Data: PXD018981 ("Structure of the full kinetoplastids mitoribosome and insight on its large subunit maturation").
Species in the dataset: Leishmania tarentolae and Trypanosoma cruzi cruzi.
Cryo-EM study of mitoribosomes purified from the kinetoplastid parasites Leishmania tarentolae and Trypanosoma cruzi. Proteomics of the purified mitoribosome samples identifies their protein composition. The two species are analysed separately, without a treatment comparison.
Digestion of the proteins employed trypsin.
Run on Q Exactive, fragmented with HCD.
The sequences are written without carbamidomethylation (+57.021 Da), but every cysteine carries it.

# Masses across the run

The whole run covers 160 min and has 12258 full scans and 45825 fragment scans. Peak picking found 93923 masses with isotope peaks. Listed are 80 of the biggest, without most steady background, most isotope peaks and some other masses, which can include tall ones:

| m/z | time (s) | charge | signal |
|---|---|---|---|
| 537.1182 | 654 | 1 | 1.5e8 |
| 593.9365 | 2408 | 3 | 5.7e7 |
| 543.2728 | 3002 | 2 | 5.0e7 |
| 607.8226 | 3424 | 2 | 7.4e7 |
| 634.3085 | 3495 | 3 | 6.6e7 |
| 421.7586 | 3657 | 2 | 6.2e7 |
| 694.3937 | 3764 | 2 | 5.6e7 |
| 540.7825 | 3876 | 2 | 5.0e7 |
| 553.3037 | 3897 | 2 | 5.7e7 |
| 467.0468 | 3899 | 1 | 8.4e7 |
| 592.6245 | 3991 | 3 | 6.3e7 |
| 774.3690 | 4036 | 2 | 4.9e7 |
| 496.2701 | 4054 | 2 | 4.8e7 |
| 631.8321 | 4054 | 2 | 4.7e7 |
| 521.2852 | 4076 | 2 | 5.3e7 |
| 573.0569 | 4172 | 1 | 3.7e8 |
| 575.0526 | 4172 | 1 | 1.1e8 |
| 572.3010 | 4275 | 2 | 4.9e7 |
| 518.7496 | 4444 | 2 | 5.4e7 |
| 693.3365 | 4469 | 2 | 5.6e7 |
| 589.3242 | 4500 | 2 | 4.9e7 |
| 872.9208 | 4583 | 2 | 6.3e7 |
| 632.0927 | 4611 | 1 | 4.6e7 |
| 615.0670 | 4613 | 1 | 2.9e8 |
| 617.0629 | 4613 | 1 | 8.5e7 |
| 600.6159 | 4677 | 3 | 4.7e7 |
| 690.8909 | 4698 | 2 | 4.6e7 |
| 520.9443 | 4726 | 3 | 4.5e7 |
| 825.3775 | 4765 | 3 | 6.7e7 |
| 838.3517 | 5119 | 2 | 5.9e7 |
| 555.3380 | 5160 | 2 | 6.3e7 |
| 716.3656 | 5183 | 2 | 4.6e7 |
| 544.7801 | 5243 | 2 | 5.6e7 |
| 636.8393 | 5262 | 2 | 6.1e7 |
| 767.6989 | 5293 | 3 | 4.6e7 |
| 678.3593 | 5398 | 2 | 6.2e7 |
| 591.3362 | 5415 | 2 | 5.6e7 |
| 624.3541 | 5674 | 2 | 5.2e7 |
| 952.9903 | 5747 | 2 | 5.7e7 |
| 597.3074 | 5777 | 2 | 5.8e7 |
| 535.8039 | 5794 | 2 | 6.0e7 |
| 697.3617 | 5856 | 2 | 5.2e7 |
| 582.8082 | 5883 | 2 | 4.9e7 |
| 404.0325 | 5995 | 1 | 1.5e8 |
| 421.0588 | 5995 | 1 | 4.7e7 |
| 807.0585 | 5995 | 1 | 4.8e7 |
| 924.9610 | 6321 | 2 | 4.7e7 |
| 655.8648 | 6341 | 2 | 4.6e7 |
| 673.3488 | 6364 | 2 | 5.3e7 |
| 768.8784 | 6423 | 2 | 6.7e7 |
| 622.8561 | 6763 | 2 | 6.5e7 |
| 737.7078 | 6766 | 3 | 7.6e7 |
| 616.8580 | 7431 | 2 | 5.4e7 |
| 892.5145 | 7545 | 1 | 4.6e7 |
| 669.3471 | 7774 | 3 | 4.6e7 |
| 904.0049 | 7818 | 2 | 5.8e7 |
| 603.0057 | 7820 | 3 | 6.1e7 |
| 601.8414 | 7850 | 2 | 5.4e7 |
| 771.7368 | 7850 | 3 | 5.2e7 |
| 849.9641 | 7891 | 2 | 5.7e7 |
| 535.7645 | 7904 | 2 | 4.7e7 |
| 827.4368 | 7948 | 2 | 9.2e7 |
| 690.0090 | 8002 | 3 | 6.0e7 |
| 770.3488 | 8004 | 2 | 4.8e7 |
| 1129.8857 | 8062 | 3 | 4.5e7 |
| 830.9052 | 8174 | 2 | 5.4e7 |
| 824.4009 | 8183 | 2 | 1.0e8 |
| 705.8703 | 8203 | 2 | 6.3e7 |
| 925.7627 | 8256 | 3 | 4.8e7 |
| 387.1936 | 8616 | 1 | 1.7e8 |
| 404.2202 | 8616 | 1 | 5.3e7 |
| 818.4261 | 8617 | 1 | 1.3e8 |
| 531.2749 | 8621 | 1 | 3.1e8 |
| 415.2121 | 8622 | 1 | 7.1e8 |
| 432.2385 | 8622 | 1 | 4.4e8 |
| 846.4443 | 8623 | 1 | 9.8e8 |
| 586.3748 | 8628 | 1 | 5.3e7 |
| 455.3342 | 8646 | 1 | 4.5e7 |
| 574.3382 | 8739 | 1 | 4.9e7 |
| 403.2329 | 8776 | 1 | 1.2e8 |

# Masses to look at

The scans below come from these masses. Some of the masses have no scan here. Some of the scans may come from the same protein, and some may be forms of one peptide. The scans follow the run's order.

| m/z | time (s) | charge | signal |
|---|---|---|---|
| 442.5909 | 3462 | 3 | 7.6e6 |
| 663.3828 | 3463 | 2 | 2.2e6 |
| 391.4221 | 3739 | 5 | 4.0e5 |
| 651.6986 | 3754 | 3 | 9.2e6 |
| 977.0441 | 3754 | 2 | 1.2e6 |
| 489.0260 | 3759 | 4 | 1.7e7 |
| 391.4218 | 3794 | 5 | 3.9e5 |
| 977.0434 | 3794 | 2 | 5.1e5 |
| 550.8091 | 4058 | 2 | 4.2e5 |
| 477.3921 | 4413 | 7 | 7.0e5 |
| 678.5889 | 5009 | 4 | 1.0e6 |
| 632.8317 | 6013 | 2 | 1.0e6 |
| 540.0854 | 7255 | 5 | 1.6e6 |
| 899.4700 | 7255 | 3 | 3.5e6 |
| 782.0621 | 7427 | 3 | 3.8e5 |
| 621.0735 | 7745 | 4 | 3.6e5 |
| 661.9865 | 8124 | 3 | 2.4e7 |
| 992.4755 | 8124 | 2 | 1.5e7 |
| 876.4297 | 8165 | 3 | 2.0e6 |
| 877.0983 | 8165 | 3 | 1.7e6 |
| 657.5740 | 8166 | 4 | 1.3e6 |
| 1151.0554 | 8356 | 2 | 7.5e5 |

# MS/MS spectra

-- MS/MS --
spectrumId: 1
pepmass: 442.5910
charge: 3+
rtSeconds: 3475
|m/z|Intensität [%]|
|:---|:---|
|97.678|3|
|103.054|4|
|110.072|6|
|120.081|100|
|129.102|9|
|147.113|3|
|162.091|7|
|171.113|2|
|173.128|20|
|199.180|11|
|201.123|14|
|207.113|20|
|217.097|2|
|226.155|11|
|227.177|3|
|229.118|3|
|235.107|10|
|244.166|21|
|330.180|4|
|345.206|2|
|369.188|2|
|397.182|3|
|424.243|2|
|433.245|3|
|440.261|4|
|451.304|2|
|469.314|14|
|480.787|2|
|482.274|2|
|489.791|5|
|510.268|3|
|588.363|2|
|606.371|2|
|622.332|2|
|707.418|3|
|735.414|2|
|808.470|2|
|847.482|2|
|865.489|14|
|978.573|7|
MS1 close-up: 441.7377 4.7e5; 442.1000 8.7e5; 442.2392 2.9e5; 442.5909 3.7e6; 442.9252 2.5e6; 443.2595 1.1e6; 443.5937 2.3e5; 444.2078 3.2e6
Leading candidate: FSILGTTHPKPK, 99%
From: Uncharacterized protein (LtaPh_3642500, A0A640KVA3)
Fragment annotation:
120.08	imm F
244.17	y2
173.13	internal-SI-CO
207.11	a2
201.12	internal-SI
469.31	y4
865.49	y8
226.16	y2-H2O
199.18	internal-IL-CO
235.11	b2
129.10	y1-H2O
978.57	y9
110.07	imm H
489.79	y9^2
330.18	b3-H2O
433.25	y8^2
397.18	internal-GTTH
147.11	y1
707.42	y6
227.18	internal-IL
217.10	b2-H2O
606.37	y5
847.48	y8-H2O
480.79	y9-H2O^2
808.47	y7
345.21	y6-H2O^2
424.24	y8-H2O^2
451.30	y4-H2O
171.11	internal-LG

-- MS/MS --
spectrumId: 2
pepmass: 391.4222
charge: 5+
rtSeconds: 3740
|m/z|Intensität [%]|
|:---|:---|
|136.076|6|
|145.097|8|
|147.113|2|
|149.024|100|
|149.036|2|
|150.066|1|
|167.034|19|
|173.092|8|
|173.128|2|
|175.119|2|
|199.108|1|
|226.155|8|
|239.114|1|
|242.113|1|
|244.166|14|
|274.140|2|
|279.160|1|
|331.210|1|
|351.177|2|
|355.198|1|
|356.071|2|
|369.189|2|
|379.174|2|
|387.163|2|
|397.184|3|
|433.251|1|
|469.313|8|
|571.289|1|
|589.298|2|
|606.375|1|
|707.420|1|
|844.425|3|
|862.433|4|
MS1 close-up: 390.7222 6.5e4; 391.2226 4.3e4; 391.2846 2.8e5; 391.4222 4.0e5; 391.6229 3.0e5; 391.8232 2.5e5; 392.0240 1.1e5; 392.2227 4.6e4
Relative to scan 1, the neutral mass is about 627.32 Da heavier. Recurring here: scan 1's y1, y2, y4, y5, y6 and y8^2. Moved by the same mass: scan 1's b2 to 862.43 (b8 here).
Leading candidate: TATPEKFSILGTTHPKPK, 99%
From: Uncharacterized protein (LtaPh_3642500, A0A640KVA3)
Fragment annotation:
244.17	y2
145.10	a2
173.09	b2
469.31	y4
226.16	y2-H2O
862.43	b8
844.43	b8-H2O
397.18	internal-GTTH
147.11	y1
274.14	b3
589.30	internal-PEKFS
355.20	internal-PEK
433.25	y8^2
707.42	y6
606.38	y5

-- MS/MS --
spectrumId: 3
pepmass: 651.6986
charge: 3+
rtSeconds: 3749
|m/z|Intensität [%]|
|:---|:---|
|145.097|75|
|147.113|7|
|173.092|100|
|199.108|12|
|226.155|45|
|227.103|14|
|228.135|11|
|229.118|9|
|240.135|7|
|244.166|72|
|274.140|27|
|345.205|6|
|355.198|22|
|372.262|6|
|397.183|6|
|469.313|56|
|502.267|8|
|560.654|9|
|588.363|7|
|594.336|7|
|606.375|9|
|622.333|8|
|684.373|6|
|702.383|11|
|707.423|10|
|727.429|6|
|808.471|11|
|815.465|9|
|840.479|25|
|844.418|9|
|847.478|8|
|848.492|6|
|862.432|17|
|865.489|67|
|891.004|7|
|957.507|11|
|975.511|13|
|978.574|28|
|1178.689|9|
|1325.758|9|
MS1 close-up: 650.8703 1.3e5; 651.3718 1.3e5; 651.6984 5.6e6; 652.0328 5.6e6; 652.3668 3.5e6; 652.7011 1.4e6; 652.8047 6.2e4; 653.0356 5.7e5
Same neutral mass as scan 2, at another charge and at about the same time. Shared peaks include scan 2's b2, b3, b8, y1, y2, y4, y5 and y6.
Leading candidate: TATPEKFSILGTTHPKPK, 99%
From: Uncharacterized protein (LtaPh_3642500, A0A640KVA3)
Fragment annotation:
173.09	b2
145.10	a2
244.17	y2
865.49	y8
469.31	y4
226.16	y2-H2O
978.57	y9
274.14	b3
840.48	y15^2
355.20	internal-PEK
862.43	b8
227.10	internal-PE
975.51	b9
199.11	internal-TP
957.51	b9-H2O
702.38	internal-PEKFSI
808.47	y7
707.42	y6
560.65	y15^3
1178.69	y11
606.38	y5
844.42	b8-H2O
1325.76	y12
502.27	internal-PEKF
847.48	y8-H2O
594.34	y16^3
891.00	y16^2
147.11	y1
727.43	y13^2
372.26	y3
345.21	y6-H2O^2
397.18	internal-GTTH

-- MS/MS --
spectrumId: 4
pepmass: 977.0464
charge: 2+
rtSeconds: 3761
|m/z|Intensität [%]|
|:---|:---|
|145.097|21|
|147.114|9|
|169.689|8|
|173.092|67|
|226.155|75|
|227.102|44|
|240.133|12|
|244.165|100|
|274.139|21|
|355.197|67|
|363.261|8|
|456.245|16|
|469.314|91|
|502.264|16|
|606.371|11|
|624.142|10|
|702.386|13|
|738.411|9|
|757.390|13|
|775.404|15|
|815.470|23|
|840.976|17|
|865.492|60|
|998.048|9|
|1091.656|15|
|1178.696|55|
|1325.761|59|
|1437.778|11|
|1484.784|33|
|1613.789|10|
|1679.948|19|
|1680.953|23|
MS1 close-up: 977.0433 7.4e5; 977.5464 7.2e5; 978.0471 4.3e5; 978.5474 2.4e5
The same neutral mass as scan 2, at another charge and at about the same time. Recurring here: that scan's b2, b3, y1, y2, y4 and y5.
Leading candidate: TATPEKFSILGTTHPKPK, 99%
From: Uncharacterized protein (LtaPh_3642500, A0A640KVA3)
Fragment annotation:
244.17	y2
469.31	y4
226.16	y2-H2O
355.20	internal-PEK
173.09	b2
865.49	y8
1325.76	y12
1178.70	y11
227.10	internal-PE
1484.78	b14
1680.95	y15 iso1
145.10	a2
274.14	b3
1679.95	y15
502.26	internal-PEKF
456.25	internal-TPEK
1091.66	y10
775.40	b7
757.39	b7-H2O
702.39	internal-PEKFSI
606.37	y5
147.11	y1

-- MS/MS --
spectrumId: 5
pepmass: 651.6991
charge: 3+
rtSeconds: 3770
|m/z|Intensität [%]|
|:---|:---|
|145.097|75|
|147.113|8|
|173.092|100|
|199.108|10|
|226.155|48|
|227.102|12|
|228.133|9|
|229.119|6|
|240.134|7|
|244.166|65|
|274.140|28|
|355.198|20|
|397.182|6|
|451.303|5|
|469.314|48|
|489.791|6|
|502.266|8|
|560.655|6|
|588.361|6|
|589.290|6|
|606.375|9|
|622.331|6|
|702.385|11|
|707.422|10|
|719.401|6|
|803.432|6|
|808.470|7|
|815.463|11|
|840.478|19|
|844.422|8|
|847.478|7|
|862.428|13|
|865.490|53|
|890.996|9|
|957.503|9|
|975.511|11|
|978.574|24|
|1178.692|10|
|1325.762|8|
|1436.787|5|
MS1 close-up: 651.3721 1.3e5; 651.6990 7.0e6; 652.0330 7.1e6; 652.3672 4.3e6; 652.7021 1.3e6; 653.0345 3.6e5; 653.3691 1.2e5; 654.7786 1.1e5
Same neutral mass as scan 2, at another charge and at about the same time. Recurring here: that scan's b2, b3, b8, y1, y2, y4, y5 and y6.
Leading candidate: TATPEKFSILGTTHPKPK, 99%
From: Uncharacterized protein (LtaPh_3642500, A0A640KVA3)
Fragment annotation:
173.09	b2
145.10	a2
244.17	y2
865.49	y8
469.31	y4
226.16	y2-H2O
274.14	b3
978.57	y9
355.20	internal-PEK
840.48	y15^2
862.43	b8
227.10	internal-PE
975.51	b9
702.39	internal-PEKFSI
199.11	internal-TP
707.42	y6
1178.69	y11
957.50	b9-H2O
606.38	y5
891.00	y16^2
502.27	internal-PEKF
844.42	b8-H2O
147.11	y1
1325.76	y12
808.47	y7
847.48	y8-H2O
489.79	y9^2
560.66	y15^3
397.18	internal-GTTH
451.30	y4-H2O

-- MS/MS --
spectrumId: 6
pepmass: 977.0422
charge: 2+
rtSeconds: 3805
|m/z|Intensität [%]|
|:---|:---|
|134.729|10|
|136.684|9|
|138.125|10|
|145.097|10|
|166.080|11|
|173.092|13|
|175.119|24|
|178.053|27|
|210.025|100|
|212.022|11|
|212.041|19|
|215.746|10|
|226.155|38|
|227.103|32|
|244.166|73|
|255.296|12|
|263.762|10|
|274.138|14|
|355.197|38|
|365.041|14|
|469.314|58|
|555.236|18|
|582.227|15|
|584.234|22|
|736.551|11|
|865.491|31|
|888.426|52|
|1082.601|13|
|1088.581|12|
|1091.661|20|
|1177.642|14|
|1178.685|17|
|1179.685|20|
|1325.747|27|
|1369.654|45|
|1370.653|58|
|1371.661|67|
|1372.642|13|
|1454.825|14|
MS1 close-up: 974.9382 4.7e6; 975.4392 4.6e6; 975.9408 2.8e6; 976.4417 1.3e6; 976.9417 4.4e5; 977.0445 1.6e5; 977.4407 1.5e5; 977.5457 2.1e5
Same neutral mass as scan 3, at another charge. Recurring here: that scan's b2, b3, y2, y4, y8, y11 and y12.
Leading candidate: TATPEKFSILGTTHPKPK, 90%
From: Uncharacterized protein (LtaPh_3642500, A0A640KVA3)
Fragment annotation:
244.17	y2
469.31	y4
355.20	internal-PEK
226.16	y2-H2O
865.49	y8
1325.75	y12
1091.66	y10
1179.69	y11 iso1
1178.69	y11
274.14	b3
173.09	b2
1088.58	b10
145.10	a2

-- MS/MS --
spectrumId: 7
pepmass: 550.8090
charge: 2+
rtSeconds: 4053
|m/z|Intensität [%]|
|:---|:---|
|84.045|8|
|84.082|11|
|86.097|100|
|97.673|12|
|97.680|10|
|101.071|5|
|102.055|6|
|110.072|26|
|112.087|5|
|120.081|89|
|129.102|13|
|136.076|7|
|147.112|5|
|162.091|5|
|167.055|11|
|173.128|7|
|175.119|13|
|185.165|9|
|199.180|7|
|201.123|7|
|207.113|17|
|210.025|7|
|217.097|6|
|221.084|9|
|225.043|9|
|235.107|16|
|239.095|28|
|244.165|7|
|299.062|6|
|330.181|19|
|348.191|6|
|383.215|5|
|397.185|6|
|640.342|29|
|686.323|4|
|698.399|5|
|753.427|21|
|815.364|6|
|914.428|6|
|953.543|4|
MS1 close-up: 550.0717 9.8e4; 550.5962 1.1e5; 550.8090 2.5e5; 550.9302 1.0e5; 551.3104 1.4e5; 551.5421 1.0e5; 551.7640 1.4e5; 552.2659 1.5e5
Relative to scan 1, this peptide measures about 225.15 Da lighter. Recurring here: scan 1's b2, y1 and y2. Shifted by that mass: scan 1's y8 to 640.34 (y6 here), y9 to 753.43 (y7 here).
Leading candidate: FSILGTTHPK, 99%
From: Uncharacterized protein (LtaPh_3642500, A0A640KVA3)
Fragment annotation:
86.10	imm L/I
120.08	imm F
640.34	y6
110.07	imm H
753.43	y7
330.18	b3-H2O
207.11	a2
235.11	b2
129.10	y1-H2O
84.08	imm K-NH3
244.17	y2
173.13	internal-SI-CO
201.12	internal-SI
217.10	b2-H2O
397.19	internal-GTTH
348.19	b3
147.11	y1
953.54	y9

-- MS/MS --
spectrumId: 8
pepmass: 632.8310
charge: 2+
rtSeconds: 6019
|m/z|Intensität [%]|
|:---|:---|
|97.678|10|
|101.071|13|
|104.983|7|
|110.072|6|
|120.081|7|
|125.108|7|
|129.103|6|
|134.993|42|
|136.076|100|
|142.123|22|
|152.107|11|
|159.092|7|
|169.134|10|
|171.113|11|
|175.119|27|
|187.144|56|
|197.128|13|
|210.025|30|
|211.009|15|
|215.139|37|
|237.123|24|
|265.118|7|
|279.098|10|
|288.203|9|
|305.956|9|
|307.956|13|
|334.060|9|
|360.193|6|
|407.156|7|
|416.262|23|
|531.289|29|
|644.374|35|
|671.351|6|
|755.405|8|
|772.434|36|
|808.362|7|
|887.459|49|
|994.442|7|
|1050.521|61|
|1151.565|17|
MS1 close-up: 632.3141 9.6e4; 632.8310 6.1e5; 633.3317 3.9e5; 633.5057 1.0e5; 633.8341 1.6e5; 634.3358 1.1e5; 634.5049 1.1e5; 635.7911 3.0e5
Leading candidate: LTYDQLDQLR, 99%
From: Uncharacterized protein (LtaPh_3642500, A0A640KVA3)
Fragment annotation:
136.08	imm Y
1050.52	y8
187.14	a2
887.46	y7
215.14	b2
772.43	y6
644.37	y5
531.29	y4
175.12	y1
237.12	internal-TY-CO
416.26	y3
1151.57	y9
101.07	imm Q
197.13	b2-H2O
279.10	internal-YD
288.20	y2
755.41	y6-NH3
265.12	internal-TY
407.16	internal-YDQ
360.19	b3-H2O

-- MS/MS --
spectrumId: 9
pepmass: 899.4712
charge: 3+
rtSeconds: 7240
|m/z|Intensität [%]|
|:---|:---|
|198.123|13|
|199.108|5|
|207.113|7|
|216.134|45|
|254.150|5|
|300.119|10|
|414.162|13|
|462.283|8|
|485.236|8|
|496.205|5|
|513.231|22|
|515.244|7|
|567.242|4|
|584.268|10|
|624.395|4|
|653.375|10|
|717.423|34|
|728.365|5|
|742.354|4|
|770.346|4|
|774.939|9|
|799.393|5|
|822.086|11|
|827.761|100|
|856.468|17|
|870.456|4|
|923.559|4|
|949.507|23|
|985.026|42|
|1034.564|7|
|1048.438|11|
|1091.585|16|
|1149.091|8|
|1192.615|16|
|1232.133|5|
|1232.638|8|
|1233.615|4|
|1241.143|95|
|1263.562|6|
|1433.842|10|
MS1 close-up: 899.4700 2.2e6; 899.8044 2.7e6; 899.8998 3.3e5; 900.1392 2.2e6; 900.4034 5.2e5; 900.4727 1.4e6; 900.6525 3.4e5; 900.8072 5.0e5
Leading candidate: SKPSDNVAWYDKGPVEWLPRPVR, 99%
From: Uncharacterized protein (LtaPh_3642500, A0A640KVA3)
Fragment annotation:
827.76	y21^3
1241.14	y21^2
216.13	b2
985.03	y16^2
717.42	y12^2
949.51	y15^2
513.23	internal-PSDNV
856.47	y14^2
1091.59	y18^2
1192.62	y20^2
198.12	b2-H2O
414.16	internal-PSDN
584.27	internal-PSDNVA
300.12	internal-PSD
1433.84	y12
653.38	y11^2
774.94	y13^2
1232.64	y21-NH3^2
462.28	y7^2
1149.09	y19^2
1034.56	y17^2
515.24	b5
1263.56	b11
254.15	internal-GPV
799.39	b8
1232.13	y21-H2O^2
728.37	b7
199.11	b2-NH3
624.40	y5
870.46	y22^3
923.56	y7

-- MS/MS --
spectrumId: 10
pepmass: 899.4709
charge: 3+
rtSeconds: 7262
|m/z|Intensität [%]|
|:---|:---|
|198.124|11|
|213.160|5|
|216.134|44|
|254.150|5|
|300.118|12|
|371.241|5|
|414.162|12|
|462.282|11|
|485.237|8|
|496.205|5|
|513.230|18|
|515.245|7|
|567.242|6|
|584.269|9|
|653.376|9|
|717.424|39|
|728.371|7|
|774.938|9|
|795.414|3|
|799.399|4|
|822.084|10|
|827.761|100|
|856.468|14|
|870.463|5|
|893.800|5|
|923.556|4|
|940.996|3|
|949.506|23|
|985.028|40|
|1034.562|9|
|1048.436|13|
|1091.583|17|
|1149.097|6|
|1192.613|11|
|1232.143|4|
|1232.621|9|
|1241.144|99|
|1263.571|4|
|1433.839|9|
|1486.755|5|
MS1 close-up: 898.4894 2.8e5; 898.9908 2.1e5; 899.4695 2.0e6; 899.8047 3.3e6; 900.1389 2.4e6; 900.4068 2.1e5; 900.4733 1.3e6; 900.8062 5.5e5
Same precursor as scan 9 and at about the same time. The peaks in common include that scan's y16^2, y17^2, y18^2, y19^2, y20^2, y21^2, y21^3 and y22^3.
Leading candidate: SKPSDNVAWYDKGPVEWLPRPVR, 99%
From: Uncharacterized protein (LtaPh_3642500, A0A640KVA3)
Fragment annotation:
827.76	y21^3
1241.14	y21^2
216.13	b2
985.03	y16^2
717.42	y12^2
949.51	y15^2
513.23	internal-PSDNV
1091.58	y18^2
856.47	y14^2
300.12	internal-PSD
414.16	internal-PSDN
198.12	b2-H2O
462.28	y7^2
1192.61	y20^2
584.27	internal-PSDNVA
1232.62	y21-NH3^2
653.38	y11^2
1433.84	y12
1034.56	y17^2
774.94	y13^2
515.25	b5
1149.10	y19^2
870.46	y22^3
893.80	precursor-NH3^3
371.24	y3
254.15	internal-GPV
1263.57	b11
923.56	y7
799.40	b8
1232.14	y21-H2O^2
795.41	y20^3
941.00	y15-NH3^2

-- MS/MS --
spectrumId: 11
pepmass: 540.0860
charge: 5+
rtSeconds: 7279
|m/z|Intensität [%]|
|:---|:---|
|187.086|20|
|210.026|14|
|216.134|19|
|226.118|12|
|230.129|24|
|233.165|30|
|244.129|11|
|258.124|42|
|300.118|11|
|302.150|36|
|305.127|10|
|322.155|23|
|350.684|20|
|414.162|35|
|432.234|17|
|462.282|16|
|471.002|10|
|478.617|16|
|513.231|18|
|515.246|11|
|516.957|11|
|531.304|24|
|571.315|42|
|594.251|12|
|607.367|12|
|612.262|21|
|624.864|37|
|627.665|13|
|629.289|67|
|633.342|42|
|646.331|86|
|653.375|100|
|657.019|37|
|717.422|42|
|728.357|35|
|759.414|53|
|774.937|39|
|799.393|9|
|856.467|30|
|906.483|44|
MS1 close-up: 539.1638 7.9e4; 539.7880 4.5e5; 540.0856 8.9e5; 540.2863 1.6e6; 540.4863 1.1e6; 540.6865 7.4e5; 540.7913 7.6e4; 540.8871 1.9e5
Same neutral mass as scan 9, in a different charge state. Recurring here: that scan's b5, b7, b8, y7^2, y11^2, y12^2, y13^2 and y14^2.
Leading candidate: SKPSDNVAWYDKGPVEWLPRPVR, 99%
From: Uncharacterized protein (LtaPh_3642500, A0A640KVA3)
Fragment annotation:
653.38	y11^2
629.29	b6
717.42	y12^2
258.12	b5^2
571.32	y14^3
633.34	y15^3
774.94	y13^2
657.02	y16^3
624.86	y10^2
414.16	internal-PSDN
728.36	b7
856.47	y14^2
612.26	b6-NH3
216.13	b2
513.23	internal-PSDNV
462.28	y7^2
478.62	y12^3
607.37	y5-NH3
516.96	y13^3
300.12	internal-PSD
244.13	internal-DK
515.25	b5
799.39	b8

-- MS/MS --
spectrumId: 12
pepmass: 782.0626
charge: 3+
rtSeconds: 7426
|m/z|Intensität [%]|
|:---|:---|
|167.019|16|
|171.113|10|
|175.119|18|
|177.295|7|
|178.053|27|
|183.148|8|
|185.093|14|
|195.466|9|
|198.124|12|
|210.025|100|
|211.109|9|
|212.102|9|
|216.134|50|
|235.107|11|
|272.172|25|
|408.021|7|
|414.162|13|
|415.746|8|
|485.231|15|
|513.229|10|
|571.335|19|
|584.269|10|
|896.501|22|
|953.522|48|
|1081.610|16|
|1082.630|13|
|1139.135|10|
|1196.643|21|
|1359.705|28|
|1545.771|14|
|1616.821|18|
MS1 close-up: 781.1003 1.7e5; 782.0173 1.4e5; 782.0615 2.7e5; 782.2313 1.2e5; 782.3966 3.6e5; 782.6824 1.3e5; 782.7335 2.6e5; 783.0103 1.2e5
Against scan 10, this peptide measures about 352.22 Da lighter. Recurring here: that scan's b2. Moved by the same mass: that scan's y7 to 571.34 (y4 here), y12 to 1081.61 (y9 here).
Leading candidate: SKPSDNVAWYDKGPVEWLPR, 99%
From: Uncharacterized protein (LtaPh_3642500, A0A640KVA3)
Fragment annotation:
216.13	b2
953.52	y8
1359.71	y11
272.17	y2
896.50	y7
1196.64	y10
571.34	y4
1616.82	y13
175.12	y1
1081.61	y9
1545.77	y12
185.09	internal-PS
414.16	internal-PSDN
198.12	b2-H2O
584.27	internal-PSDNVA
171.11	internal-VA
513.23	internal-PSDNV

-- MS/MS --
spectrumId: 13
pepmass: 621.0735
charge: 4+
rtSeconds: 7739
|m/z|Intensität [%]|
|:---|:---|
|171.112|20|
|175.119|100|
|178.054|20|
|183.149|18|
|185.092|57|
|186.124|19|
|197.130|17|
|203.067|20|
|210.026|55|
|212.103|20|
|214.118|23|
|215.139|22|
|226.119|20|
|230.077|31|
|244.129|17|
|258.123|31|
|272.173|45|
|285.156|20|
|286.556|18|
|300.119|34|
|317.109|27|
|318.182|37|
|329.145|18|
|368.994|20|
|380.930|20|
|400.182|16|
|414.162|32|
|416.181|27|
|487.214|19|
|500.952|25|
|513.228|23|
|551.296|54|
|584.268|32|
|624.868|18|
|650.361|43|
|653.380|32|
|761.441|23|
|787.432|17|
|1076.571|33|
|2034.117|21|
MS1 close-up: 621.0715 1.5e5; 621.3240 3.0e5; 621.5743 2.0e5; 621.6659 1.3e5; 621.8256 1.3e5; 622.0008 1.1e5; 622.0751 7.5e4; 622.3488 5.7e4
Compared with scan 10, the neutral mass is about 215.13 Da lighter. The peaks in common include that scan's y11^2. Moved by the same mass: that scan's b5 to 300.12 (b3 here), b8 to 584.27 (b6 here).
Leading candidate: PSDNVAWYDKGPVEWLPRPVR, 90%
From: Uncharacterized protein (LtaPh_3642500, A0A640KVA3)
Fragment annotation:
175.12	y1
185.09	b2
300.12	b3
414.16	b4
584.27	b6
653.38	y11^2
317.11	internal-SDN
416.18	internal-SDNV
513.23	b5
285.16	internal-NVA
186.12	y3^2
624.87	y10^2
329.15	internal-DNV
400.18	internal-DNVA

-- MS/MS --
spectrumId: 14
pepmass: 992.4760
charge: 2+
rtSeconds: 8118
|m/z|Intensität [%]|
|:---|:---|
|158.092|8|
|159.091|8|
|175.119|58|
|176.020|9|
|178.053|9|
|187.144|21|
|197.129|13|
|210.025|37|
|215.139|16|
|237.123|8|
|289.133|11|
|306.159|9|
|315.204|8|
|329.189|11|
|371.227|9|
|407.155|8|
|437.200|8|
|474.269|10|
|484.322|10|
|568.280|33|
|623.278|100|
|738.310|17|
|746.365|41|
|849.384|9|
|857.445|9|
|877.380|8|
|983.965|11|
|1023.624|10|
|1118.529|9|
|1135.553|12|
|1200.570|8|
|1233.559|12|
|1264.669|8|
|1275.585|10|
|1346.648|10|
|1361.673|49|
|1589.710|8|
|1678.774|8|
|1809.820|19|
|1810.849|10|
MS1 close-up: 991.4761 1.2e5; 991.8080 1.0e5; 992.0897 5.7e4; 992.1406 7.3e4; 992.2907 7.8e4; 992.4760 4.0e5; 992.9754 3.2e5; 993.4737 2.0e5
Relative to scan 8, the neutral mass is about 719.29 Da heavier. Recurring here: scan 8's b2 and y1. Shifted by that mass: that scan's y3 to 1135.55 (y8 here).
Leading candidate: LTYDQLDQLRDWMMR, 99%
From: Uncharacterized protein (LtaPh_3642500, A0A640KVA3)
Fragment annotation:
623.28	y4
175.12	y1
1361.67	b11
746.37	y11^2
568.28	y8^2
187.14	a2
1809.82	b14
738.31	y5
215.14	b2
197.13	b2-H2O
1233.56	y9-NH3
1135.55	y8
983.97	precursor-NH3^2
289.13	y2-NH3
1346.65	y10-NH3
849.38	b7
306.16	y2
1118.53	y8-NH3
1589.71	y12-NH3
437.20	y3
1678.77	b13
407.16	internal-YDQ
159.09	imm W
877.38	y6-NH3
158.09	y1-NH3

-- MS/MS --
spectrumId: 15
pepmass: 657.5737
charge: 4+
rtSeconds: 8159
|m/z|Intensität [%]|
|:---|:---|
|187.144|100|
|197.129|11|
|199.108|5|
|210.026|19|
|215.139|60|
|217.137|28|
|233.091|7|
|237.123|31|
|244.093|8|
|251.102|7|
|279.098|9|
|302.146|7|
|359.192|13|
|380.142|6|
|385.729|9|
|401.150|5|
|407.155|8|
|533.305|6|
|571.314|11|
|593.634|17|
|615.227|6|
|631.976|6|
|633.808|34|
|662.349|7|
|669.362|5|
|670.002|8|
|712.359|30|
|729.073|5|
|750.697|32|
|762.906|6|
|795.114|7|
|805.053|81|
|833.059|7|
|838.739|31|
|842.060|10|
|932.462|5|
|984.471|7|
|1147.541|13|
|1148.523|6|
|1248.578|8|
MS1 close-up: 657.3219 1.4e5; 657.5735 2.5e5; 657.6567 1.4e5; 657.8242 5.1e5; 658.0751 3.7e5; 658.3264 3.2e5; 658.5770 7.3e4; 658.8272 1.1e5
Leading candidate: LTYDQLDQLRDWMMRETISGR, 90%
From: Uncharacterized protein (LtaPh_3642500, A0A640KVA3)
Fragment annotation:
187.14	a2
805.05	y19^3
215.14	b2
633.81	y10^2
750.70	y18^3
838.74	y20^3
712.36	y17^3
593.63	y14^3
359.19	internal-TISG
197.13	b2-H2O
279.10	internal-YD
407.16	internal-YDQ
244.09	internal-DQ
662.35	y6
302.15	y3-NH3
251.10	internal-YD-CO
631.98	y15^3
533.31	y5
932.46	y8-NH3

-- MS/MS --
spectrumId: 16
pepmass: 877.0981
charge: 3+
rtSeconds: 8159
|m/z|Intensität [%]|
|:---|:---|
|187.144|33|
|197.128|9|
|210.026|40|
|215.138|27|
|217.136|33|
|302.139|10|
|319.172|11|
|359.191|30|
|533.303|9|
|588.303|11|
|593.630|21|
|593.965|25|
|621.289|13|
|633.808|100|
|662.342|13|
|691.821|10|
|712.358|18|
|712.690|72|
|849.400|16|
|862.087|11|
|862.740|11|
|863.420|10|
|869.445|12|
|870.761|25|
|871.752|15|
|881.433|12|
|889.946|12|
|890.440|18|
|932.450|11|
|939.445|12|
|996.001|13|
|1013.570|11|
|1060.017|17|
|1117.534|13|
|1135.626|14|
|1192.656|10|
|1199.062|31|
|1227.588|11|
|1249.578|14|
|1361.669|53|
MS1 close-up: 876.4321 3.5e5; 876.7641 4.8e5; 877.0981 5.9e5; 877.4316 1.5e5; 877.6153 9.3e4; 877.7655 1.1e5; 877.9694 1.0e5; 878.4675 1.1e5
Leading candidate: LTYDQLDQLRDWMMRETISGR as its M+2 isotope, 90%
From: Uncharacterized protein (LtaPh_3642500, A0A640KVA3)
Fragment annotation:
633.81	y10^2
1361.67	b11
187.14	a2
359.19	internal-TISG
215.14	b2
870.76	precursor-NH3^3
890.44	y14^2 iso1
849.40	b7
1249.58	y10-NH3
662.34	y6
621.29	b5
881.43	y14-NH3^2
889.95	y14^2
319.17	y3
197.13	b2-H2O
533.30	y5

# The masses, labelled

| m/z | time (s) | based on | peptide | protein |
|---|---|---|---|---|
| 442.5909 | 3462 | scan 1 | FSILGTTHPKPK | Uncharacterized protein (A0A640KVA3) |
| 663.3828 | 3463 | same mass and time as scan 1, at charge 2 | FSILGTTHPKPK | Uncharacterized protein (A0A640KVA3) |
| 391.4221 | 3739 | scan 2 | TATPEKFSILGTTHPKPK | Uncharacterized protein (A0A640KVA3) |
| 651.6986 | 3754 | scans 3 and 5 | TATPEKFSILGTTHPKPK | Uncharacterized protein (A0A640KVA3) |
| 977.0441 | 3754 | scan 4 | TATPEKFSILGTTHPKPK | Uncharacterized protein (A0A640KVA3) |
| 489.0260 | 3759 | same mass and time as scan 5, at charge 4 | TATPEKFSILGTTHPKPK | Uncharacterized protein (A0A640KVA3) |
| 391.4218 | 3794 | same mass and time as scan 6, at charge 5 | TATPEKFSILGTTHPKPK | Uncharacterized protein (A0A640KVA3) |
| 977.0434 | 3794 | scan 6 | TATPEKFSILGTTHPKPK | Uncharacterized protein (A0A640KVA3) |
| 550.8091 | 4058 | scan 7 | FSILGTTHPK | Uncharacterized protein (A0A640KVA3) |
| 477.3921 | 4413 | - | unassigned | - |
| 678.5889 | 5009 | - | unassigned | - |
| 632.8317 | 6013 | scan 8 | LTYDQLDQLR | Uncharacterized protein (A0A640KVA3) |
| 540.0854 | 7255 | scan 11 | SKPSDNVAWYDKGPVEWLPRPVR | Uncharacterized protein (A0A640KVA3) |
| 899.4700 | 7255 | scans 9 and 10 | SKPSDNVAWYDKGPVEWLPRPVR | Uncharacterized protein (A0A640KVA3) |
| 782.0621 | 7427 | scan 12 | SKPSDNVAWYDKGPVEWLPR | Uncharacterized protein (A0A640KVA3) |
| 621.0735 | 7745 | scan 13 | PSDNVAWYDKGPVEWLPRPVR | Uncharacterized protein (A0A640KVA3) |
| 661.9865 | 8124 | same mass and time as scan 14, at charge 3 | LTYDQLDQLRDWMMR | Uncharacterized protein (A0A640KVA3) |
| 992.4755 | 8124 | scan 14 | LTYDQLDQLRDWMMR | Uncharacterized protein (A0A640KVA3) |
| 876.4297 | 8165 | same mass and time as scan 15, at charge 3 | LTYDQLDQLRDWMMRETISGR | Uncharacterized protein (A0A640KVA3) |
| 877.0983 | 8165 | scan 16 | LTYDQLDQLRDWMMRETISGR as its M+2 isotope | Uncharacterized protein (A0A640KVA3) |
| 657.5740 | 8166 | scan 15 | LTYDQLDQLRDWMMRETISGR | Uncharacterized protein (A0A640KVA3) |
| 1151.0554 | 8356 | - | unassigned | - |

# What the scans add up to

- Scans 1, 2, 3, 4, 5, 6, 7, 8, 9, 10, 11, 12, 13, 14, 15 and 16: 9 peptides of Uncharacterized protein (LtaPh_3642500, A0A640KVA3). These scans cover residues 9-26 and 38-81 of its 184 residues.